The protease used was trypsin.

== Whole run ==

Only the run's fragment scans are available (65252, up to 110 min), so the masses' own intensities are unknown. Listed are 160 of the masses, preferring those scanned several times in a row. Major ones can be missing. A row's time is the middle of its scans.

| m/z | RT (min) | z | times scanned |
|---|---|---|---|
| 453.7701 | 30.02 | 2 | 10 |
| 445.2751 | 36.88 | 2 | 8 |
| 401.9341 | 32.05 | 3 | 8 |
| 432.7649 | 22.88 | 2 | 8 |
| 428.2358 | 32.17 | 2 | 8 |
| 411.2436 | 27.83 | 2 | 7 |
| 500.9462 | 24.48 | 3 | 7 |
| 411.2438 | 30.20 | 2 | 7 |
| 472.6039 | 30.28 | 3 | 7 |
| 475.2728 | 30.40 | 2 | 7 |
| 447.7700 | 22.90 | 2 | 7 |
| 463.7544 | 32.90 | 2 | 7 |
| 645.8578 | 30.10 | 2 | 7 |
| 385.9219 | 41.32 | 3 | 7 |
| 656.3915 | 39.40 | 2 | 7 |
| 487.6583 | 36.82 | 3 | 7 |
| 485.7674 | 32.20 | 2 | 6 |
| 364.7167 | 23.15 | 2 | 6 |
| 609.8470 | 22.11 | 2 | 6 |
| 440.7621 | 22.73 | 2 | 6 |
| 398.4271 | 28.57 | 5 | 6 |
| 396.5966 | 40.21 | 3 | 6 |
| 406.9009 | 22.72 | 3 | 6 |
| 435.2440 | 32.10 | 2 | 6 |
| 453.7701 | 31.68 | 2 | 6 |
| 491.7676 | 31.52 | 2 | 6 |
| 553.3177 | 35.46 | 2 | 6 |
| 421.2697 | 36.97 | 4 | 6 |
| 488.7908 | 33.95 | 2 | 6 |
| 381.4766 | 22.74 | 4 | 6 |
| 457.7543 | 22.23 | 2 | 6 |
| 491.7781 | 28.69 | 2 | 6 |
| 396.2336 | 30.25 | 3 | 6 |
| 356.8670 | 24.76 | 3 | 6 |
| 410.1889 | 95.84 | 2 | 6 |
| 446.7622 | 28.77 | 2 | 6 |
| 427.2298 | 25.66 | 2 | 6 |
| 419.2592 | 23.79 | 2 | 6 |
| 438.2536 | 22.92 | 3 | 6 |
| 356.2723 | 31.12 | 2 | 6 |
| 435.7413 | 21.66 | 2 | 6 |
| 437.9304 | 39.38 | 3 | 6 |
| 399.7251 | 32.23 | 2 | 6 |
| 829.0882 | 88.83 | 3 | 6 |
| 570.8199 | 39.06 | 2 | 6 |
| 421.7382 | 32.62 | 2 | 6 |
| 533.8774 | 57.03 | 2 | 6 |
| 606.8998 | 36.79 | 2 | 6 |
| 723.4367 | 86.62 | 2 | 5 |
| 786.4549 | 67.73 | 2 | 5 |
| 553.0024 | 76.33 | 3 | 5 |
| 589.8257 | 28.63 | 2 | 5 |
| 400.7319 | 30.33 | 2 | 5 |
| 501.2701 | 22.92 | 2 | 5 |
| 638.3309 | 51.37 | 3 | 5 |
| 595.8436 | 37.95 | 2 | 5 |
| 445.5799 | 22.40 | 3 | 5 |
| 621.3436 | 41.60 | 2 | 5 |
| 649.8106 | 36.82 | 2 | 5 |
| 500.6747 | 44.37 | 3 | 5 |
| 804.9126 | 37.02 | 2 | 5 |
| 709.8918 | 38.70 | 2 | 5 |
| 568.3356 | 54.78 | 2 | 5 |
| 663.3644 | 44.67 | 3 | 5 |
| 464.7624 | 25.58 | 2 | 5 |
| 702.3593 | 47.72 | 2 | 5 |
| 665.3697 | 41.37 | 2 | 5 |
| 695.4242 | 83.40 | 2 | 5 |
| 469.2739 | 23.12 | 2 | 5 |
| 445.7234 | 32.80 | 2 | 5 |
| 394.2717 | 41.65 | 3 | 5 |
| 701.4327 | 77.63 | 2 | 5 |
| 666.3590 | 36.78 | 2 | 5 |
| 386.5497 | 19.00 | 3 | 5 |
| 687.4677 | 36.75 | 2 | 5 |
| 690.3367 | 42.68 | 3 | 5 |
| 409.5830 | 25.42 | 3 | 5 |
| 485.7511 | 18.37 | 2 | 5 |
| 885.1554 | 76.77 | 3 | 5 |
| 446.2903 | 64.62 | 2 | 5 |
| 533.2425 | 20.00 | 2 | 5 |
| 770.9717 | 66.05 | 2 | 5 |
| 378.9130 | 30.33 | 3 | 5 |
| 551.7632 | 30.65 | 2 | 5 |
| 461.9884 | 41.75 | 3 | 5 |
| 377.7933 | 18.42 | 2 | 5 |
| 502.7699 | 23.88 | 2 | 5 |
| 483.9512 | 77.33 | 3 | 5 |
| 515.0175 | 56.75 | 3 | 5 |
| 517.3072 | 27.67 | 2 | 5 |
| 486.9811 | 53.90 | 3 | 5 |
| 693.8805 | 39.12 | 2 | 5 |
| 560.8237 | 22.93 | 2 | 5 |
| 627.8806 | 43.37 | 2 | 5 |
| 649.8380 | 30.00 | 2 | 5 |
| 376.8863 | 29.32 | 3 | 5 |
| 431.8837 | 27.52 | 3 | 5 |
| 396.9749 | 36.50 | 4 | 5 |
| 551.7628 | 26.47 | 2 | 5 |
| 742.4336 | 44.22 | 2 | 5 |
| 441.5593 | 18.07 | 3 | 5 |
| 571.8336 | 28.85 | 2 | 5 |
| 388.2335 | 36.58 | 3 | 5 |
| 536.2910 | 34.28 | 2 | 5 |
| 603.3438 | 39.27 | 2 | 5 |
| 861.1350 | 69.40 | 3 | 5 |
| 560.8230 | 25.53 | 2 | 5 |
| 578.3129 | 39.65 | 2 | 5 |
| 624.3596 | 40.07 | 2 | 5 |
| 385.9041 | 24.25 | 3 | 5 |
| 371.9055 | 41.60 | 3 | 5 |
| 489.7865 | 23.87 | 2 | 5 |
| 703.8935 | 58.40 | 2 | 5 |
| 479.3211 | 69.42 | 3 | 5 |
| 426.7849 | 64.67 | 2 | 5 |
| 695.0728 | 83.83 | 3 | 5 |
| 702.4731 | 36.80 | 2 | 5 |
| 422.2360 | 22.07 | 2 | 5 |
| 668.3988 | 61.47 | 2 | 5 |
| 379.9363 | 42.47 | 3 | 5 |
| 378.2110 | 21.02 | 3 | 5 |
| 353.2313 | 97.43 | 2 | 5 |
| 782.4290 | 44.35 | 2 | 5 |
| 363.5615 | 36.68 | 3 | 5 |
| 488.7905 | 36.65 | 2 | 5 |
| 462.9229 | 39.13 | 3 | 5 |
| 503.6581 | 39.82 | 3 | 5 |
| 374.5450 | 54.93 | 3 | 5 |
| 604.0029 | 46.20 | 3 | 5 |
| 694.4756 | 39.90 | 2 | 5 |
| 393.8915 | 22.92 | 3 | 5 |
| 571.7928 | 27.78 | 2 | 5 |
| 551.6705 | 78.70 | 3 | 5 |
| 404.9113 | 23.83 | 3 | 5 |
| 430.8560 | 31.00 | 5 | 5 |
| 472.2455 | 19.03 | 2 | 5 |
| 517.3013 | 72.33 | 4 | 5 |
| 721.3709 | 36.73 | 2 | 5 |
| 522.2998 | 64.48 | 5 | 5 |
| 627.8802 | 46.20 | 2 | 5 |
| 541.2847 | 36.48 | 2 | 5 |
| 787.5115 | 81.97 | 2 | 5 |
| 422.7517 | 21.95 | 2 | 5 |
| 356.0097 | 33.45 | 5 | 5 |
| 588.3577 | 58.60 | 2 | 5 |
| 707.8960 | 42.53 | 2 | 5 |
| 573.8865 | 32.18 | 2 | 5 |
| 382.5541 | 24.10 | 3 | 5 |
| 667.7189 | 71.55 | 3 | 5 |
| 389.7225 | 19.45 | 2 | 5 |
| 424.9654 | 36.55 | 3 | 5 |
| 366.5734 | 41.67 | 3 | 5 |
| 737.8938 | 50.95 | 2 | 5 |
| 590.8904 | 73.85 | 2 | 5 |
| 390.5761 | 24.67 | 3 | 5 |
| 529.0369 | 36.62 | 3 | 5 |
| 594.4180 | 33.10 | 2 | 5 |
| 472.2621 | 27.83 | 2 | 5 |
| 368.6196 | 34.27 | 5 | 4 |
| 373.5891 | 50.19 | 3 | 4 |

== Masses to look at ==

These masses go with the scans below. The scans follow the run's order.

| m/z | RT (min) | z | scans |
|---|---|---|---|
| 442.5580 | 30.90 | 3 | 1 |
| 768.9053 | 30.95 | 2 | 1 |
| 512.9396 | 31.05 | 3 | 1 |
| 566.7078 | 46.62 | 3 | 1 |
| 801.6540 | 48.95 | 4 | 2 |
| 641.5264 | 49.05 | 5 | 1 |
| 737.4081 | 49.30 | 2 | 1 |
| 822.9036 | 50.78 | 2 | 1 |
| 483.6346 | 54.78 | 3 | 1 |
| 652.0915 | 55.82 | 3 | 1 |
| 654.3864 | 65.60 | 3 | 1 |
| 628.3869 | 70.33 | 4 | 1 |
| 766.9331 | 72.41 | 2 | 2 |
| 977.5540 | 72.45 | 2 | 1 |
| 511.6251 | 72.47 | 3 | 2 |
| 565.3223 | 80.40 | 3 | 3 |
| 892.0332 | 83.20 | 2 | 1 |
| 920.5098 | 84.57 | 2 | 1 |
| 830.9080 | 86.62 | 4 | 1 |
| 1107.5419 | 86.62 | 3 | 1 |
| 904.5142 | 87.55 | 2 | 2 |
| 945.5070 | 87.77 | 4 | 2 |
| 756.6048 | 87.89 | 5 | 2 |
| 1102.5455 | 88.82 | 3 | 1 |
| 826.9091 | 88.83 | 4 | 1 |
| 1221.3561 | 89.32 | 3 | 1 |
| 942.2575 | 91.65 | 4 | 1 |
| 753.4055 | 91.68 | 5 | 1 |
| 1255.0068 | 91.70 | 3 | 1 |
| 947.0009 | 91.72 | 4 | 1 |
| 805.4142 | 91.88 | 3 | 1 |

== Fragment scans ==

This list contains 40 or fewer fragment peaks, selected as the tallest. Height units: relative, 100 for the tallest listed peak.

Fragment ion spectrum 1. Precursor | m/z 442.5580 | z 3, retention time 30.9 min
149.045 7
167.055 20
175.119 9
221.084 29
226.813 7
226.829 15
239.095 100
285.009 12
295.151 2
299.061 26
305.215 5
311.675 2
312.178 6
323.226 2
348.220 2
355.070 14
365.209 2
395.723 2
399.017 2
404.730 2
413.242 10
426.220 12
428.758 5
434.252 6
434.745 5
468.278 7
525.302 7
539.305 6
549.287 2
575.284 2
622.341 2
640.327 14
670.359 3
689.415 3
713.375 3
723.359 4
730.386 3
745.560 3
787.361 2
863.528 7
Assigned peaks:
175.119: y1 +R
312.178: y2 +H
426.220: y3 +N
539.305: y4 +I
468.278: b1 +[TMTpro]-Y
525.302: b2 +G
640.327: b3 +D
787.361: b4 +M[Oxidation]
295.151: y2-NH3
622.341: y5-CH4SO
723.359: b4-CH4SO
305.215: tag ion
Proposed sequence: [TMTpro]-YGDM[Oxidation]INHR (0.99)

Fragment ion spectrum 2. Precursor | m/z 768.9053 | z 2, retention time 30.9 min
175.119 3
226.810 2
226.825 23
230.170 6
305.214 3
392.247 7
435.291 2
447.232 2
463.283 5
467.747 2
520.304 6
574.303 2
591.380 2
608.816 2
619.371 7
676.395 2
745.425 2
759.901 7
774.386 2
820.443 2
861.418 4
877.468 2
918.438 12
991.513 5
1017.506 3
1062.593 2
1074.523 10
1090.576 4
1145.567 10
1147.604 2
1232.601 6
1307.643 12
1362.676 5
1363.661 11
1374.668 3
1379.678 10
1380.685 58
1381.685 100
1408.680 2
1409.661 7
Assigned peaks:
175.119: y1 +R
447.232: y5
774.386: y10
861.418: y11 +S
918.438: y12 +G
1017.506: y13 +V
1074.523: y14 +G
1145.567: y15 +A
392.247: b1 +[TMTpro]-S
463.283: b2 +A
520.304: b3 +G
619.371: b4 +V
676.395: b5 +G
820.443: b7 +SG
877.468: b8 +G
991.513: b10 +GG
1090.576: b11 +V
1147.604: b12 +G
435.291: a2
591.380: a4
1062.593: a11
759.901: parent-H2O^2
305.214: tag ion
Proposed sequence: [TMTpro]-SAGVGSGGGGVGSAGR (0.99)

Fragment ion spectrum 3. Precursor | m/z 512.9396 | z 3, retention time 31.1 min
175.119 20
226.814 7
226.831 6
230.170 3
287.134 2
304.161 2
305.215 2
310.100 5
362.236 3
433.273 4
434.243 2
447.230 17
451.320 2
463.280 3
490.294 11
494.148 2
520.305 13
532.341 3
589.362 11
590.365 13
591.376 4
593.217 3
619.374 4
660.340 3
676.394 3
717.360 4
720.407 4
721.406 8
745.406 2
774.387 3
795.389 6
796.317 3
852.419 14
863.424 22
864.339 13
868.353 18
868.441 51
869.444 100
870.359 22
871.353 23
The same neutral mass as scan 2, at another charge and at about the same time. Shared peaks include scan 2's b2, b3, b4, b5, y1, y5 and y10.
Assigned peaks:
175.119: y1 +R
447.230: y5
660.340: y8 +GGV
717.360: y9 +G
774.387: y10 +G
463.280: b2 +[TMTpro]-SA
520.305: b3 +G
619.374: b4 +V
676.394: b5 +G
591.376: a4
305.215: tag ion
Proposed sequence: [TMTpro]-SAGVGSGGGGVGSAGR (0.99)

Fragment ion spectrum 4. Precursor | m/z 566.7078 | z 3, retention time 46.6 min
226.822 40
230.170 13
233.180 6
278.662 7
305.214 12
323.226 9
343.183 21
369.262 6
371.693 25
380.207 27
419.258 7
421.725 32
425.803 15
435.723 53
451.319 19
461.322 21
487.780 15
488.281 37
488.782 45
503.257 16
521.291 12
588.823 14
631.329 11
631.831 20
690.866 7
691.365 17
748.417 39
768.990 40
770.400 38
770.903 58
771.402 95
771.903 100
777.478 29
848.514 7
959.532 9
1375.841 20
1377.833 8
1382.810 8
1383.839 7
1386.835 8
Assigned peaks:
451.319: y1 +K[TMTpro]
777.478: y4 +PTQ
848.514: y5 +A
369.262: b1^2 +[TMTpro]-K[TMTpro]
425.803: b2^2 +L
461.322: b3^2 +A
305.214: tag ion
Proposed sequence: [TMTpro]-K[TMTpro]LAPTQK[TMTpro] (0.90)

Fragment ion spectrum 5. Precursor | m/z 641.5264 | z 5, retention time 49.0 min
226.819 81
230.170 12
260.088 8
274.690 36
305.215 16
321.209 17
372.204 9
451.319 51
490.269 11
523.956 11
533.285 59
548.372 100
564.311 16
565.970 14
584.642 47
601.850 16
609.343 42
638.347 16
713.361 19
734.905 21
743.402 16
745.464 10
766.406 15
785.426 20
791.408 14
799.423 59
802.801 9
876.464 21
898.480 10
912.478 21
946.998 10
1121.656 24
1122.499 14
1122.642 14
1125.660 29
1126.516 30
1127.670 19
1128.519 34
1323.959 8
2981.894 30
Assigned peaks:
451.319: y1 +K[TMTpro]
548.372: y2 +P
274.690: y2^2
734.905: b10^2
490.269: b10^3
799.423: b11^2 +E
533.285: b11^3
876.464: b13^2 +PG
584.642: b13^3
713.361: b17^3
260.088: internal SGD
305.215: tag ion
Proposed sequence: [TMTpro]-RDVRPPAGWEEPGASNNSGDN[Deamidated]GSPK[TMTpro] (0.30); alternatively [TMTpro]-RDVRPPAGWEEPGASNNSGDNGSPK[TMTpro] selected as M+1 (0.20); alternatively [TMTpro]-RDVRPPAGWEEPGASN[Deamidated]NSGDNGSPK[TMTpro] (0.15); alternatively [TMTpro]-RDVRPPAGWEEPGASNN[Deamidated]SGDNGSPK[TMTpro] (0.10); alternatively anything else (0.25)

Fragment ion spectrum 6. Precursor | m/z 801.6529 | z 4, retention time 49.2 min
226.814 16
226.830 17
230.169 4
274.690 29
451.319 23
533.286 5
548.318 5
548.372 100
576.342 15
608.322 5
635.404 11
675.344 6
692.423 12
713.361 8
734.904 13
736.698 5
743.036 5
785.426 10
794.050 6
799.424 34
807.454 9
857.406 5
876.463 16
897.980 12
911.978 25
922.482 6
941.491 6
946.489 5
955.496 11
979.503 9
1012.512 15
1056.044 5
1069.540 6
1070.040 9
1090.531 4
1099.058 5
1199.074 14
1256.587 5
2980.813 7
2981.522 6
Assigned peaks:
451.319: y1 +K[TMTpro]
548.372: y2 +P
274.690: y2^2
635.404: y3 +S
692.423: y4 +G
807.454: y5 +N[Deamidated]
922.482: y6 +D
979.503: y7 +G
576.342: b2 +[TMTpro]-RD
734.904: b10^2
799.424: b11^2 +E
533.286: b11^3
876.463: b13^2 +PG
911.978: b14^2 +A
608.322: b14^3
955.496: b15^2 +S
1012.512: b16^2 +N
675.344: b16^3
1069.540: b17^2 +N
713.361: b17^3
1199.074: b20^2 +SGD
1256.587: b21^2 +N[Deamidated]
946.489: b15-H2O^2
1070.040: b17^2 isotope
Proposed sequence: [TMTpro]-RDVRPPAGWEEPGASNNSGDN[Deamidated]GSPK[TMTpro] (0.99)

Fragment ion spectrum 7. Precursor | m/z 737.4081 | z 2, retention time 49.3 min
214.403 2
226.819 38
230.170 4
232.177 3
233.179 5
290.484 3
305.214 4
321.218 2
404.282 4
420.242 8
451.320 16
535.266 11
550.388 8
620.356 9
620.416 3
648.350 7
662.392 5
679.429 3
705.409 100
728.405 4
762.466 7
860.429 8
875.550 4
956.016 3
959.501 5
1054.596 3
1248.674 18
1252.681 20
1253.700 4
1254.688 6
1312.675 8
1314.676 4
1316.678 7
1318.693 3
Assigned peaks:
451.320: y1 +K[TMTpro]
550.388: y2 +V
679.429: y3 +E
420.242: b1 +[TMTpro]-D
535.266: b2 +D
648.350: b3 +I
762.466: y4-CH4SO
875.550: y5-CH4SO
860.429: b5-CH4SO
959.501: b6-CH4SO
620.356: a3
705.409: parent-CH4SO^2
728.405: parent-H2O^2
305.214: tag ion
Proposed sequence: [TMTpro]-DDIM[Oxidation]EVK[TMTpro] (0.99)

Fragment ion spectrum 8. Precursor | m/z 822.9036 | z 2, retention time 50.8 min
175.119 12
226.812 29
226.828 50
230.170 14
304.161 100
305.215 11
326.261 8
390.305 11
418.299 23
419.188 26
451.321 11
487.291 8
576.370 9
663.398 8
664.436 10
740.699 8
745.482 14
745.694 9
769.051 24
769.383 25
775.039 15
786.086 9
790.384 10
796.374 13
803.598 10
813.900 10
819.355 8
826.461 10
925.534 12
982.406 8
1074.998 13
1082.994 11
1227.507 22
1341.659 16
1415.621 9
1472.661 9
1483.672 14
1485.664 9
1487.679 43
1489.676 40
Assigned peaks:
175.119: y1 +R
304.161: y2 +E
419.188: y3 +N[Deamidated]
819.355: y7
982.406: y8 +Y
1227.507: y11 +SAS
418.299: b1 +[TMTpro]-L
576.370: b3 +SA
663.398: b4 +S
826.461: b5 +Y
925.534: b6 +V
1341.659: b10
390.305: a1
813.900: parent-H2O^2
305.215: tag ion
Proposed sequence: [TMTpro]-LSASYVGEDN[Deamidated]ER (0.99)

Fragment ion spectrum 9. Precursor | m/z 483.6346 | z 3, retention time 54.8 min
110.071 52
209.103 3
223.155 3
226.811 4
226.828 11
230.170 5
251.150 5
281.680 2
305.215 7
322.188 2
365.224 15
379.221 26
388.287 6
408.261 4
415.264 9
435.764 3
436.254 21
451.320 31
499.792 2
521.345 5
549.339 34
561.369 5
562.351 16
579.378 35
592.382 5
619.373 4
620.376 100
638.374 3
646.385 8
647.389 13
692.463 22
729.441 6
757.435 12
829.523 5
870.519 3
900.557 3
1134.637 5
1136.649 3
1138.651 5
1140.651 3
Assigned peaks:
451.320: y1 +K[TMTpro]
579.378: y2 +Q
692.463: y3 +L
829.523: y4 +H
415.264: y4^2
900.557: y5 +A
436.254: b1 +[TMTpro]-M
549.339: b2 +I
620.376: b3 +A
757.435: b4 +H
379.221: b4^2
870.519: b5 +L
435.764: b5^2
499.792: b6^2 +Q
561.369: y2-H2O
562.351: y2-NH3
281.680: y2-NH3^2
408.261: a1
521.345: a2
592.382: a3
729.441: a4
209.103: internal AH
223.155: internal HL-CO
251.150: internal HL
322.188: internal IAH
110.071: immonium H
305.215: tag ion
Proposed sequence: [TMTpro]-MIAHLQK[TMTpro] (0.99)

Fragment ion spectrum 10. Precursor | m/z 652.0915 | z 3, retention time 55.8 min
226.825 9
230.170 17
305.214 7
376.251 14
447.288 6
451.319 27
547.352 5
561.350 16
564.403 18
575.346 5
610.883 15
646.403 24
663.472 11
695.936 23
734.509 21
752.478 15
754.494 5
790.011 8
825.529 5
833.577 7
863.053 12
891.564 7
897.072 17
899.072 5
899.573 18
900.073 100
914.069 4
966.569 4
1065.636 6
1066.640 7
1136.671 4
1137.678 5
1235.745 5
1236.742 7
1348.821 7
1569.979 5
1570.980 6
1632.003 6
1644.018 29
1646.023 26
Assigned peaks:
451.319: y1 +K[TMTpro]
564.403: y2 +I
663.472: y3 +V
734.509: y4 +A
833.577: y5 +V
754.494: y9^2
790.011: y10^2 +A
376.251: b1 +[TMTpro]-A
447.288: b2 +A
575.346: b4 +GA
561.350: b6^2 +NK[TMTpro]
610.883: b7^2 +V
646.403: b8^2 +A
695.936: b9^2 +V
752.478: b10^2 +I
547.352: a4
305.214: tag ion
Proposed sequence: [TMTpro]-AAGANK[TMTpro]VAVIK[TMTpro] (0.99)

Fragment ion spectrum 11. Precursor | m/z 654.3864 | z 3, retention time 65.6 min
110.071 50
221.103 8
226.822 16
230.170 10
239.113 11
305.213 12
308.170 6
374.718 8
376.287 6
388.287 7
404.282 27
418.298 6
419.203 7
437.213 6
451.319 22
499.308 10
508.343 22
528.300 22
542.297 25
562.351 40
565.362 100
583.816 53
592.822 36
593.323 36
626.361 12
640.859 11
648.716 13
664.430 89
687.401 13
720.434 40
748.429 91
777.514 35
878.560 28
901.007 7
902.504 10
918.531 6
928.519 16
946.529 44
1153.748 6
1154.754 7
Assigned peaks:
451.319: y1 +K[TMTpro]
508.343: y2 +G
565.362: y3 +G
664.430: y4 +V
777.514: y5 +I
878.560: y6 +T
404.282: b1 +[TMTpro]-V
562.351: b3 +TG
748.429: b4 +W
946.529: b6 +PT
542.297: b7^2 +H
592.822: b8^2 +T
499.308: y7-H2O^2
928.519: b6-H2O
583.816: b8-H2O^2
376.287: a1
720.434: a4
918.531: a6
648.716: parent-NH3^3
221.103: internal TH-H2O
239.113: internal TH
437.213: internal PTHT
110.071: immonium H
305.213: tag ion
593.323: b8^2 isotope
Proposed sequence: [TMTpro]-VTGWPTHTIVGGK[TMTpro] (0.99)

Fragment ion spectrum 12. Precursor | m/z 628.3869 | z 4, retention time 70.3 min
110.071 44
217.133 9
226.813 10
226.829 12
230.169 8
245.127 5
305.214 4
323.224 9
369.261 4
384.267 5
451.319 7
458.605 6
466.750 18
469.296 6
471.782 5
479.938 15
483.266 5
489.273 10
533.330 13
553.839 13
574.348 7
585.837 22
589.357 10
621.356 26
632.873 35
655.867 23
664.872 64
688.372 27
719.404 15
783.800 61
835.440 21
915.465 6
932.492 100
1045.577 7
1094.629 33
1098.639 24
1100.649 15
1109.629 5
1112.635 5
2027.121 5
Assigned peaks:
451.319: y1 +K[TMTpro]
369.261: b1^2 +[TMTpro]-K[TMTpro]
469.296: b3^2 +AE
533.330: b4^2 +Q
574.348: b9^3
305.214: tag ion
Proposed sequence: [TMTpro]-K[TMTpro]AEQWLLSRPEIK[TMTpro] (0.70); alternatively anything else (0.30)

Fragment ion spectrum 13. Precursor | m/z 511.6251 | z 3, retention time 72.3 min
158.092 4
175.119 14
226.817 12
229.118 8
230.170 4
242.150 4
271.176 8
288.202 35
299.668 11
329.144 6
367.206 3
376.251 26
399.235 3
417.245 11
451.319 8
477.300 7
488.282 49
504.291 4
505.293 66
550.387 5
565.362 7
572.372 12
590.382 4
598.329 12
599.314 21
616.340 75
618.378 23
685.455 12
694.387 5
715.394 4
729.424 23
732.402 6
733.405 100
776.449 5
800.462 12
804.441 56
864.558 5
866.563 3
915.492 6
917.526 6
Assigned peaks:
175.119: y1 +R
288.202: y2 +I
417.245: y3 +E
488.282: y4 +A
616.340: y5 +Q
729.424: y6 +L
800.462: y7 +A
915.492: y8 +D
376.251: b1 +[TMTpro]-A
505.293: b2 +E
618.378: b3 +L
733.405: b4 +D
804.441: b5 +A
917.526: b6 +L
158.092: y1-NH3
271.176: y2-NH3
399.235: y3-H2O
598.329: y5-H2O
599.314: y5-NH3
299.668: y5-H2O^2
715.394: b4-H2O
477.300: a2
590.382: a3
776.449: a5
229.118: internal LD
242.150: internal LQ
329.144: internal QAE
Proposed sequence: [TMTpro]-AELDALQAEIR (0.99)

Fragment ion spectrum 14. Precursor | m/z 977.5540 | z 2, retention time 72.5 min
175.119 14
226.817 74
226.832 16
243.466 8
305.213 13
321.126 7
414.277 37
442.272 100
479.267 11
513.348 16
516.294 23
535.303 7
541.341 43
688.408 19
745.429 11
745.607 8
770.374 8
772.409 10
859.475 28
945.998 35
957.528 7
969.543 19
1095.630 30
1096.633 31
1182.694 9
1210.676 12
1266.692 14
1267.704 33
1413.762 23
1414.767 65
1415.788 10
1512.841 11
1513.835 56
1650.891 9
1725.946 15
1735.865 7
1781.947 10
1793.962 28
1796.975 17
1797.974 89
Assigned peaks:
175.119: y1 +R
516.294: y4 +PLM
772.409: y6 +QQ
1095.630: y9 +PLI
1266.692: y11 +GN
1413.762: y12 +F
1512.841: y13 +V
442.272: b1 +[TMTpro]-H
541.341: b2 +V
688.408: b3 +F
745.429: b4 +G
859.475: b5 +N
535.303: b7^2 +PL
1182.694: b8 +I
414.277: a1
513.348: a2
305.213: tag ion
1096.633: y9 isotope
Proposed sequence: [TMTpro]-HVFGNPLIQQPLMR (0.99)

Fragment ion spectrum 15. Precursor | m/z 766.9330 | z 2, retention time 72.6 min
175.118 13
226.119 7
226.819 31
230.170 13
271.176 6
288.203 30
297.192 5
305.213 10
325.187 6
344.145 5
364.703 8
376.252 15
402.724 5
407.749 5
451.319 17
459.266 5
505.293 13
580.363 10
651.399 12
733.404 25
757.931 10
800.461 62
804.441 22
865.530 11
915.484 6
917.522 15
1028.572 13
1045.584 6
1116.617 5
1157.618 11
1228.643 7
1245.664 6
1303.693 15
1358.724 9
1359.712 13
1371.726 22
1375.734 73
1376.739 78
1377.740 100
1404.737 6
The same neutral mass as scan 13, in a different charge state and at about the same time. Recurring here: that scan's b2, b4, b5, b6, y1, y2, y7 and y8.
Assigned peaks:
175.118: y1 +R
288.203: y2 +I
800.461: y7
915.484: y8 +D
1028.572: y9 +L
1157.618: y10 +E
376.252: b1 +[TMTpro]-A
505.293: b2 +E
733.404: b4 +LD
804.441: b5 +A
917.522: b6 +L
1045.584: b7 +Q
1116.617: b8 +A
1245.664: b9 +E
271.176: y2-NH3
1228.643: b9-NH3
757.931: parent-H2O^2
305.213: tag ion
Proposed sequence: [TMTpro]-AELDALQAEIR (0.99)

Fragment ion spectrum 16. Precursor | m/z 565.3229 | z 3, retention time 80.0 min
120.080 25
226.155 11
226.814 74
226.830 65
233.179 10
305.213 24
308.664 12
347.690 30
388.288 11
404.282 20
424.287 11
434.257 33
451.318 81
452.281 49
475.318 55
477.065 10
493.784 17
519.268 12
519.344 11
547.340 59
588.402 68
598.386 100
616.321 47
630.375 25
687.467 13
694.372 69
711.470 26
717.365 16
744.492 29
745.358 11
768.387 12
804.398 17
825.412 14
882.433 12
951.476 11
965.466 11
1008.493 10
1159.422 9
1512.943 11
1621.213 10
Assigned peaks:
451.318: y1 +K[TMTpro]
598.386: y2 +F
711.470: y3 +I
434.257: b1 +[TMTpro]-E
547.340: b2 +L
694.372: b3 +M[Oxidation]
825.412: b4 +M
882.433: b5 +G
630.375: b3-CH4SO
965.466: b6-H2O
519.344: a2
120.080: immonium F
305.213: tag ion
Proposed sequence: [TMTpro]-ELM[Oxidation]MGTIFK[TMTpro] (0.60); alternatively [TMTpro]-ELM[Oxidation]MGTLFK[TMTpro] (0.35)

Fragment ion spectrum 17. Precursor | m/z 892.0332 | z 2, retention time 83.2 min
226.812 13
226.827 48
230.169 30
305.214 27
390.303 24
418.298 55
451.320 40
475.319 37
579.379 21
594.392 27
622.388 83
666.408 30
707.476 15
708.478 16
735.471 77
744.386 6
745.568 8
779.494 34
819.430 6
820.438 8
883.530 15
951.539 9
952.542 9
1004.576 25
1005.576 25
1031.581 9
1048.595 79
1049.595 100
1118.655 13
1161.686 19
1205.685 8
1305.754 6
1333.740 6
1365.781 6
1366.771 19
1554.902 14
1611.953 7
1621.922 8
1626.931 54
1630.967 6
Assigned peaks:
451.320: y1 +K[TMTpro]
579.379: y2 +Q
666.408: y3 +S
779.494: y4 +L
951.539: y6 +GD
1048.595: y7 +P
1161.686: y8 +L
1365.781: y10 +GF
418.298: b1 +[TMTpro]-L
475.319: b2 +G
622.388: b3 +F
735.471: b4 +L
1004.576: b7 +PGD
390.303: a1
594.392: a3
707.476: a4
305.214: tag ion
952.542: y6 isotope
1005.576: b7 isotope
1049.595: y7 isotope
Proposed sequence: [TMTpro]-LGFLPGDLSQK[TMTpro] (0.99)

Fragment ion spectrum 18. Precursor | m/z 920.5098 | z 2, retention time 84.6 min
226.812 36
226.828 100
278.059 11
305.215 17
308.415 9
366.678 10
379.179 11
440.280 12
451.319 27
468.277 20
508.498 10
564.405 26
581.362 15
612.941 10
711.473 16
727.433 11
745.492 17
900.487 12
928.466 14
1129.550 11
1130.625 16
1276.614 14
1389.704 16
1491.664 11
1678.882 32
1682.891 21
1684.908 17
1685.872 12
Assigned peaks:
451.319: y1 +K[TMTpro]
564.405: y2 +L
711.473: y3 +F
1130.625: y6 +W[Dioxidation]NS
468.277: b1 +[TMTpro]-Y
581.362: b2 +L
928.466: b4 +EW[Dioxidation]
1129.550: b6 +NS
1276.614: b7 +F
1389.704: b8 +L
440.280: a1
305.215: tag ion
Proposed sequence: [TMTpro]-YLEW[Dioxidation]NSFLK[TMTpro] (0.90)

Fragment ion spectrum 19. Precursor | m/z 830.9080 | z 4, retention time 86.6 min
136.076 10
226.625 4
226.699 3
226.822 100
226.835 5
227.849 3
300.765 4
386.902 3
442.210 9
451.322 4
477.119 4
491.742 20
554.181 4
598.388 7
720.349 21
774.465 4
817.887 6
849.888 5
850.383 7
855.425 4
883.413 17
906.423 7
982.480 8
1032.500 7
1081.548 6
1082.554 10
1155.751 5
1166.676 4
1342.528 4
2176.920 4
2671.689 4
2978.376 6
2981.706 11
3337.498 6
Assigned peaks:
451.322: y1 +K[TMTpro]
598.388: y2 +F
1032.500: y6
849.888: y12^2
906.423: y13^2 +L
720.349: b4
883.413: b5 +Y
982.480: b6 +V
1081.548: b7 +V
817.887: y12-CH4SO^2
136.076: immonium Y
850.383: y12^2 isotope
Proposed sequence: [TMTpro]-EGDNYVVLSDILGDEDHLGDM[Oxidation]DFK[TMTpro] (0.90)

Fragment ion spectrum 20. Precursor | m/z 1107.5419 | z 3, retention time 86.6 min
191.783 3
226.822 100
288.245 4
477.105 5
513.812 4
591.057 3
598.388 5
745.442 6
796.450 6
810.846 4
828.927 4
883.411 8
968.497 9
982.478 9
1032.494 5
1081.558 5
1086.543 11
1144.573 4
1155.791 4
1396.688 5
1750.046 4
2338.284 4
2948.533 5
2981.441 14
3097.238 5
The same neutral mass as scan 19, at another charge and at about the same time. Shared peaks include that scan's b5, b6, y2 and y6.
Assigned peaks:
598.388: y2 +FK[TMTpro]
1032.494: y6
883.411: b5
982.478: b6 +V
1396.688: b10
796.450: y4-CH4SO
968.497: y6-CH4SO
Proposed sequence: [TMTpro]-EGDNYVVLSDILGDEDHLGDM[Oxidation]DFK[TMTpro] (0.90)

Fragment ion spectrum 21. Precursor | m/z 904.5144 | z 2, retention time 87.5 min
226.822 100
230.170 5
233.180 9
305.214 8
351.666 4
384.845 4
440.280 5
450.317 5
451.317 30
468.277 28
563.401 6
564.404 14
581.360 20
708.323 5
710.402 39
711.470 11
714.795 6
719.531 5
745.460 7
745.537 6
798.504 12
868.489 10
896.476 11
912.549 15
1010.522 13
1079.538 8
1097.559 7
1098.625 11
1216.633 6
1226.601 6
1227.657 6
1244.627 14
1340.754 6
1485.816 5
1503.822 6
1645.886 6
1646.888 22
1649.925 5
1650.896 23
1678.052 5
Against scan 18, this peptide measures about 31.99 Da lighter. Shared peaks include that scan's b1, b2, y1, y2 and y3. Shifted by that mass: that scan's b4 to 896.476, b6 to 1097.559, b7 to 1244.627, y6 to 1098.625.
Assigned peaks:
451.317: y1 +K[TMTpro]
564.404: y2 +L
711.470: y3 +F
798.504: y4 +S
912.549: y5 +N
1098.625: y6 +W
1227.657: y7 +E
1340.754: y8 +L
468.277: b1 +[TMTpro]-Y
581.360: b2 +L
710.402: b3 +E
896.476: b4 +W
1010.522: b5 +N
1097.559: b6 +S
1244.627: b7 +F
1079.538: b6-H2O
1226.601: b7-H2O
440.280: a1
868.489: a4
1216.633: a7
305.214: tag ion
Proposed sequence: [TMTpro]-YLEWNSFLK[TMTpro] (0.99)

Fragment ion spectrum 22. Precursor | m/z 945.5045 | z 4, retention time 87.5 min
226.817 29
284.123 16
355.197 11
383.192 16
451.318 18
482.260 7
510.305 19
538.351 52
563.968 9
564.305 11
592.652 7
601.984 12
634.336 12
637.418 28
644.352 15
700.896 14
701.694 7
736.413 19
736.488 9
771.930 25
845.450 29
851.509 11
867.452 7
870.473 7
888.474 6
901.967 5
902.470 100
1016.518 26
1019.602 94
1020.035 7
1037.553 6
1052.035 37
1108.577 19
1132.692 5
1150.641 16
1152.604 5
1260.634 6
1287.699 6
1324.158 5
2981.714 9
Assigned peaks:
451.318: y1 +K[TMTpro]
538.351: y2 +S
637.418: y3 +V
736.488: y4 +V
851.509: y5 +D
1019.602: y7 +PA
510.305: y7^2
1132.692: y8 +I
867.452: b5
1037.553: b7 +VA
1150.641: b8 +L
1287.699: b9 +H
644.352: b9^2
700.896: b10^2 +I
736.413: b11^2 +A
771.930: b12^2 +A
845.450: b13^2 +M[Oxidation]
902.470: b14^2 +N
1016.518: b16^2 +PM
1052.035: b17^2 +A
1108.577: b18^2 +I
1324.158: b22^2
284.123: internal PAD
383.192: internal PADV
482.260: internal PADVV
Proposed sequence: [TMTpro]-TFAQDVALHIAAM[Oxidation]NPMAISSEQIPADVVSK[TMTpro] (0.99)

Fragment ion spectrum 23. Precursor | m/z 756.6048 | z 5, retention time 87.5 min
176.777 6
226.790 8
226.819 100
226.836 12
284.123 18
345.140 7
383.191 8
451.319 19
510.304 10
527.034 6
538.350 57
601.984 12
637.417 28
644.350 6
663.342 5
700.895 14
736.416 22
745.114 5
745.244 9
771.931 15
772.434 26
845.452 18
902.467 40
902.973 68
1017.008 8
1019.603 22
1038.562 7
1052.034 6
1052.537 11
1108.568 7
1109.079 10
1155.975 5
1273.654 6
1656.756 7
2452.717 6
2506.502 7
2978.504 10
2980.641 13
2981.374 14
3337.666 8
Same neutral mass as scan 22, at another charge and at about the same time. The peaks in common include scan 22's b14^2, b17^2, b18^2, y1, y2, y3, y7 and y7^2.
Assigned peaks:
451.319: y1 +K[TMTpro]
538.350: y2 +S
637.417: y3 +V
1019.603: y7
510.304: y7^2
1052.537: y27^3
644.350: b9^2
700.895: b10^2 +I
736.416: b11^2 +A
771.931: b12^2 +A
845.452: b13^2 +M[Oxidation]
902.467: b14^2 +N
1052.034: b17^2 +PMA
1108.568: b18^2 +I
284.123: internal PAD
345.140: internal SEQ
383.191: internal PADV
772.434: b12^2 isotope
902.973: b14^2 isotope
1109.079: b18^2 isotope
Proposed sequence: [TMTpro]-TFAQDVALHIAAM[Oxidation]NPMAISSEQIPADVVSK[TMTpro] (0.90)

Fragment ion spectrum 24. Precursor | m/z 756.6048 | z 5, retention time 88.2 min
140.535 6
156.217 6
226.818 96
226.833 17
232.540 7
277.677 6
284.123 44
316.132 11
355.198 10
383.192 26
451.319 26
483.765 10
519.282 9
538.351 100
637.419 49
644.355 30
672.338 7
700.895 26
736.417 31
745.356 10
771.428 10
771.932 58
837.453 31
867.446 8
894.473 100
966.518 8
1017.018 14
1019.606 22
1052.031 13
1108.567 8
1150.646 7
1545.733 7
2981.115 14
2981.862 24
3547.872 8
Same precursor as scan 23. A modification may sit on another residue here, which would move the fragments between the two sites. Shared peaks include scan 23's b11^2, b12^2, b17^2, b18^2, y1, y2, y3 and y7.
Assigned peaks:
451.319: y1 +K[TMTpro]
538.351: y2 +S
637.419: y3 +V
1019.606: y7
867.446: b5
966.518: b6 +V
1150.646: b8 +AL
644.355: b9^2 +H
700.895: b10^2 +I
736.417: b11^2 +A
771.932: b12^2 +A
837.453: b13^2 +M
894.473: b14^2 +N
1052.031: b17^2 +PM[Oxidation]A
1108.567: b18^2 +I
284.123: internal PAD
316.132: internal PM[Oxidation]A
383.192: internal PADV
Proposed sequence: [TMTpro]-TFAQDVALHIAAMNPM[Oxidation]AISSEQIPADVVSK[TMTpro] (0.99)

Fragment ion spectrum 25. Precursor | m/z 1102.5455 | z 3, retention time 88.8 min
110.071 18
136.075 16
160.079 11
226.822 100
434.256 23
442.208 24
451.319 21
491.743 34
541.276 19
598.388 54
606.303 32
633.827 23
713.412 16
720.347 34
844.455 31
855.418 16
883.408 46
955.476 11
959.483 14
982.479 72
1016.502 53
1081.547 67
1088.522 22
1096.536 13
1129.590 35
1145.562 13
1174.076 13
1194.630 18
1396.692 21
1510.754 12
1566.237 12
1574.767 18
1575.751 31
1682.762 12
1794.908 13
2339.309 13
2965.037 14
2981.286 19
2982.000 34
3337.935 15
Assigned peaks:
451.319: y1 +K[TMTpro]
598.388: y2 +F
713.412: y3 +D
844.455: y4 +M
959.483: y5 +D
1016.502: y6 +G
1129.590: y7 +L
633.827: y8^2 +H
1682.762: y12
434.256: b1 +[TMTpro]-E
606.303: b3 +GD
720.347: b4 +N
883.408: b5 +Y
982.479: b6 +V
1081.547: b7 +V
1194.630: b8 +L
1396.692: b10 +SD
1794.908: b14
1088.522: b17^2 +EDH
855.418: a5
1096.536: parent-NH3^3
110.071: immonium H
136.075: immonium Y
Proposed sequence: [TMTpro]-EGDNYVVLSDILGDEDHLGDMDFK[TMTpro] selected as M+1 (0.99)

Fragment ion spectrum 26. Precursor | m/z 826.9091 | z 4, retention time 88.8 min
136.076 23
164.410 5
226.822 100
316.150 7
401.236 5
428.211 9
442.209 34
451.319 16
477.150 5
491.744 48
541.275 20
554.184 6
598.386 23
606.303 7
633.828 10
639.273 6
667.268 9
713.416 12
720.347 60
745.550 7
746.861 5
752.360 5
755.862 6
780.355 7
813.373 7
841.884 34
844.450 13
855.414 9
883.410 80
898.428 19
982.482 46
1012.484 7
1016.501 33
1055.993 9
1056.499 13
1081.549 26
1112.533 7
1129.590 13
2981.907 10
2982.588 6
Compared with scan 19, the neutral mass is about 16.00 Da lighter. Recurring here: that scan's b4, b5, b6, b7, y1 and y2. Shifted by that mass, divided by the ion's charge: scan 19's y6 to 1016.501, y12^2 to 841.884, y13^2 to 898.428.
Assigned peaks:
451.319: y1 +K[TMTpro]
598.386: y2 +F
713.416: y3 +D
844.450: y4 +M
1016.501: y6 +GD
1129.590: y7 +L
633.828: y8^2 +H
755.862: y10^2 +ED
813.373: y11^2 +D
841.884: y12^2 +G
898.428: y13^2 +L
1012.484: y15^2 +DI
1055.993: y16^2 +S
1112.533: y17^2 +L
606.303: b3 +[TMTpro]-EGD
720.347: b4 +N
883.410: b5 +Y
982.482: b6 +V
1081.549: b7 +V
746.861: y10-H2O^2
855.414: a5
316.150: internal LSD
136.076: immonium Y
1056.499: y16^2 isotope
Proposed sequence: [TMTpro]-EGDNYVVLSDILGDEDHLGDMDFK[TMTpro] (0.99)

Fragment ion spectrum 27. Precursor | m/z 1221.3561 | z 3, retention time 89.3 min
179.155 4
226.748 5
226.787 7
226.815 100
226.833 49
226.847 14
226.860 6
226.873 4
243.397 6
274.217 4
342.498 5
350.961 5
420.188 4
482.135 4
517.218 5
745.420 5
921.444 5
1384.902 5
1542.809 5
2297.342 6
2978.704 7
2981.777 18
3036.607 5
Assigned peaks: -
Proposed sequence: no reliable match

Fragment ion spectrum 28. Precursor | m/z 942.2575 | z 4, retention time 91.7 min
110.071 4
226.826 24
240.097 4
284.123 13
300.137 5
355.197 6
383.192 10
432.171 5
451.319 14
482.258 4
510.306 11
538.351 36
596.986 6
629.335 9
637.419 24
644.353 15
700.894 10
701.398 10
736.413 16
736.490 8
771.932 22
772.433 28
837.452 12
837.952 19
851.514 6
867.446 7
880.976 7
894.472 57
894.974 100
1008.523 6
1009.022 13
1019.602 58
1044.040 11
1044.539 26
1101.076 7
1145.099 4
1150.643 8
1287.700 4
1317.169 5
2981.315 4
Assigned peaks:
451.319: y1 +K[TMTpro]
538.351: y2 +S
637.419: y3 +V
736.490: y4 +V
851.514: y5 +D
1019.602: y7 +PA
510.306: y7^2
867.446: b5
1150.643: b8 +VAL
1287.700: b9 +H
644.353: b9^2
700.894: b10^2 +I
736.413: b11^2 +A
771.932: b12^2 +A
837.452: b13^2 +M
894.472: b14^2 +N
1008.523: b16^2 +PM
1044.040: b17^2 +A
284.123: internal PAD
300.137: internal PMA
383.192: internal PADV
432.171: internal SSEQ
482.258: internal PADVV
110.071: immonium H
701.398: b10^2 isotope
772.433: b12^2 isotope
837.952: b13^2 isotope
894.974: b14^2 isotope
1009.022: b16^2 isotope
1044.539: b17^2 isotope
Proposed sequence: [TMTpro]-TFAQDVALHIAAMNPMAISSEQIPADVVSK[TMTpro] selected as M+3 (0.95)

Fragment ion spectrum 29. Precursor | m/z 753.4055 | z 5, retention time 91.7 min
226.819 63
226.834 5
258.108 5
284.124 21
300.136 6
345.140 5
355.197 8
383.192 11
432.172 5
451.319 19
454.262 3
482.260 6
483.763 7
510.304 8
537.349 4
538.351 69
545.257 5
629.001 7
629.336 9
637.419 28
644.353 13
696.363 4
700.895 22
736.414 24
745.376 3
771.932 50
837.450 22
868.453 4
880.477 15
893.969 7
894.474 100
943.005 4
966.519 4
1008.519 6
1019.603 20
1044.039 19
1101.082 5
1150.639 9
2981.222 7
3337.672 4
Relative to scan 23, this peptide measures about 16.00 Da lighter. Shared peaks include that scan's b10^2, b11^2, b12^2, y1, y2, y3, y7 and y7^2. Moved by the same mass, divided by the ion's charge: that scan's b13^2 to 837.450, b14^2 to 894.474, b17^2 to 1044.039.
Assigned peaks:
451.319: y1 +K[TMTpro]
538.351: y2 +S
637.419: y3 +V
1019.603: y7
510.304: y7^2
966.519: b6
1150.639: b8 +AL
644.353: b9^2 +H
700.895: b10^2 +I
736.414: b11^2 +A
771.932: b12^2 +A
837.450: b13^2 +M
894.474: b14^2 +N
943.005: b15^2 +P
1008.519: b16^2 +M
1044.039: b17^2 +A
258.108: internal EQ
284.124: internal PAD
300.136: internal PMA
345.140: internal SEQ
383.192: internal PADV
432.172: internal SSEQ
482.260: internal PADVV
Proposed sequence: [TMTpro]-TFAQDVALHIAAMNPMAISSEQIPADVVSK[TMTpro] (0.99)

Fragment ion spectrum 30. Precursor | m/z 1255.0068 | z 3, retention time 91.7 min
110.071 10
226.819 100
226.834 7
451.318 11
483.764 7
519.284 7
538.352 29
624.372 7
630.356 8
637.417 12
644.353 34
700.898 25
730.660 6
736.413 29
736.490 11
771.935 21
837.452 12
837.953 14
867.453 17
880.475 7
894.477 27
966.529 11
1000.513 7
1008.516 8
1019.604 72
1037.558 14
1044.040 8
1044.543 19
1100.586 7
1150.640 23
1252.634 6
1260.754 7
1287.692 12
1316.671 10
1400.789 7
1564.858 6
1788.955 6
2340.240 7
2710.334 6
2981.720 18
Same neutral mass as scan 29, at another charge and at about the same time. The peaks in common include that scan's b13^2, b14^2, b16^2, b17^2, y1, y2, y3 and y7.
Assigned peaks:
451.318: y1 +K[TMTpro]
538.352: y2 +S
637.417: y3 +V
736.490: y4 +V
1019.604: y7 +PAD
1260.754: y9 +QI
624.372: b3 +[TMTpro]-TFA
867.453: b5 +QD
966.529: b6 +V
1037.558: b7 +A
1150.640: b8 +L
1287.692: b9 +H
644.353: b9^2
1400.789: b10 +I
700.898: b10^2
736.413: b11^2 +A
771.935: b12^2 +A
837.452: b13^2 +M
894.477: b14^2 +N
1008.516: b16^2 +PM
1044.040: b17^2 +A
1100.586: b18^2 +I
110.071: immonium H
837.953: b13^2 isotope
1044.543: b17^2 isotope
Proposed sequence: [TMTpro]-TFAQDVALHIAAMNPMAISSEQIPADVVSK[TMTpro] (0.99)

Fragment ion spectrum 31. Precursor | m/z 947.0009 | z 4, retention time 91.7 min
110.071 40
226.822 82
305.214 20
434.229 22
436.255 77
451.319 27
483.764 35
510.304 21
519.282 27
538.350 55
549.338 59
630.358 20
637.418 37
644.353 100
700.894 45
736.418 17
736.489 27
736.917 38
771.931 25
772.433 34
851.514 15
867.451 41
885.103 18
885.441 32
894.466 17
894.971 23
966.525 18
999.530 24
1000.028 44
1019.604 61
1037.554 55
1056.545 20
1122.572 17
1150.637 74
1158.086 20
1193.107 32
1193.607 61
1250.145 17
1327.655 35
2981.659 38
Relative to scan 30, the neutral mass is about 21.98 Da heavier. The peaks in common include that scan's b11^2, b12^2, b14^2, y1, y2, y3, y4 and y7.
Assigned peaks:
451.319: y1 +K[TMTpro]
538.350: y2 +S
637.418: y3 +V
736.489: y4 +V
851.514: y5 +D
1019.604: y7 +PA
510.304: y7^2
999.530: y16^2
1056.545: y17^2 +N
1193.107: y20^2 +AAM
867.451: b5
966.525: b6 +V
1037.554: b7 +A
1150.637: b8 +L
644.353: b9^2 +H
700.894: b10^2 +I
736.418: b11^2 +A
771.931: b12^2 +A
894.466: b14^2 +MN
110.071: immonium H
305.214: tag ion
772.433: b12^2 isotope
894.971: b14^2 isotope
1000.028: y16^2 isotope
1193.607: y20^2 isotope
Proposed sequence: [TMTpro]-TFAQDVALHIAAMNPMAISSEQIPADVVSK[TMTpro] and a sodium ion in place of a proton (+21.982 Da), position not fixed by the fragments (0.90)

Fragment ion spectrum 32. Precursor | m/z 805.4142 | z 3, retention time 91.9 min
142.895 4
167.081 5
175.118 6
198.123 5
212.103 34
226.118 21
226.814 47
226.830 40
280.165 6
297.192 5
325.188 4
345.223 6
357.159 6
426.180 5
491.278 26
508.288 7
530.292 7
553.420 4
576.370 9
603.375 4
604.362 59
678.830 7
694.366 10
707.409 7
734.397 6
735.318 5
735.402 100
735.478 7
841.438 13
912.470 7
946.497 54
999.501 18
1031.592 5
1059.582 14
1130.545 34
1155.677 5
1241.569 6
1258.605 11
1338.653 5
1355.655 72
Assigned peaks:
175.118: y1 +R
345.223: y3 +AV
508.288: y4 +Y
694.366: y5 +W
841.438: y6 +F
912.470: y7 +A
999.501: y8 +S
1130.545: y9 +M
1258.605: y10 +Q
1355.655: y11 +P
491.278: b2 +[TMTpro]-GE
604.362: b3 +I
735.402: b4 +M
946.497: b6 +PN
1059.582: b7 +I
1241.569: y10-NH3
576.370: a3
707.409: a4
1031.592: a7
198.123: internal PQ-CO
212.103: internal PN
226.118: internal PQ
325.188: internal PNI
357.159: internal PQM
Proposed sequence: [TMTpro]-GEIMPNIPQMSAFWYAVR (0.99)

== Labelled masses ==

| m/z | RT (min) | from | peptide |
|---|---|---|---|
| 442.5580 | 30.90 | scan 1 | [TMTpro]-YGDM[Oxidation]INHR |
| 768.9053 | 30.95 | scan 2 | [TMTpro]-SAGVGSGGGGVGSAGR |
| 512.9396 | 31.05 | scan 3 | [TMTpro]-SAGVGSGGGGVGSAGR |
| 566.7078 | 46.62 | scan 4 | [TMTpro]-K[TMTpro]LAPTQK[TMTpro] |
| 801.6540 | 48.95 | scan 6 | [TMTpro]-RDVRPPAGWEEPGASNNSGDN[Deamidated]GSPK[TMTpro] |
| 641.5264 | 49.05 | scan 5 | [TMTpro]-RDVRPPAGWEEPGASNNSGDN[Deamidated]GSPK[TMTpro] (only a guess) |
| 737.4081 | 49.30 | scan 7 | [TMTpro]-DDIM[Oxidation]EVK[TMTpro] |
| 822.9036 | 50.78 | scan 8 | [TMTpro]-LSASYVGEDN[Deamidated]ER |
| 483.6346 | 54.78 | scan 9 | [TMTpro]-MIAHLQK[TMTpro] |
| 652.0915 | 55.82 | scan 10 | [TMTpro]-AAGANK[TMTpro]VAVIK[TMTpro] |
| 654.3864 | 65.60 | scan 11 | [TMTpro]-VTGWPTHTIVGGK[TMTpro] |
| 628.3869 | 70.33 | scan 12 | [TMTpro]-K[TMTpro]AEQWLLSRPEIK[TMTpro] (uncertain) |
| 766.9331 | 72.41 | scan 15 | [TMTpro]-AELDALQAEIR |
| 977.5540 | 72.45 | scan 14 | [TMTpro]-HVFGNPLIQQPLMR |
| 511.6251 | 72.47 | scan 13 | [TMTpro]-AELDALQAEIR |
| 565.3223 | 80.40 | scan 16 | [TMTpro]-ELM[Oxidation]MGTIFK[TMTpro] (I or L uncertain) |
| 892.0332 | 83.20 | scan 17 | [TMTpro]-LGFLPGDLSQK[TMTpro] |
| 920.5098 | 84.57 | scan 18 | [TMTpro]-YLEW[Dioxidation]NSFLK[TMTpro] |
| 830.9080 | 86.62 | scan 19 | [TMTpro]-EGDNYVVLSDILGDEDHLGDM[Oxidation]DFK[TMTpro] |
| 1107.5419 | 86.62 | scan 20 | [TMTpro]-EGDNYVVLSDILGDEDHLGDM[Oxidation]DFK[TMTpro] |
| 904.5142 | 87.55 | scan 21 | [TMTpro]-YLEWNSFLK[TMTpro] |
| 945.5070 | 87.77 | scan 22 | [TMTpro]-TFAQDVALHIAAM[Oxidation]NPMAISSEQIPADVVSK[TMTpro] |
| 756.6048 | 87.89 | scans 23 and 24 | [TMTpro]-TFAQDVALHIAAMNPM[Oxidation]AISSEQIPADVVSK[TMTpro] |
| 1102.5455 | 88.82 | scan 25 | [TMTpro]-EGDNYVVLSDILGDEDHLGDMDFK[TMTpro] selected as M+1 |
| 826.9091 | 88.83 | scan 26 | [TMTpro]-EGDNYVVLSDILGDEDHLGDMDFK[TMTpro] |
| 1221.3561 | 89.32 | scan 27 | not assigned |
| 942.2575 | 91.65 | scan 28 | [TMTpro]-TFAQDVALHIAAMNPMAISSEQIPADVVSK[TMTpro] selected as M+3 |
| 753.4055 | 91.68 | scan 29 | [TMTpro]-TFAQDVALHIAAMNPMAISSEQIPADVVSK[TMTpro] |
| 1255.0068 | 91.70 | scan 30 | [TMTpro]-TFAQDVALHIAAMNPMAISSEQIPADVVSK[TMTpro] |
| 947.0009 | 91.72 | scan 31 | [TMTpro]-TFAQDVALHIAAMNPMAISSEQIPADVVSK[TMTpro], carrying a sodium ion in place of a proton (+21.982 Da) at an undetermined site |
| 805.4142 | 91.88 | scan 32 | [TMTpro]-GEIMPNIPQMSAFWYAVR |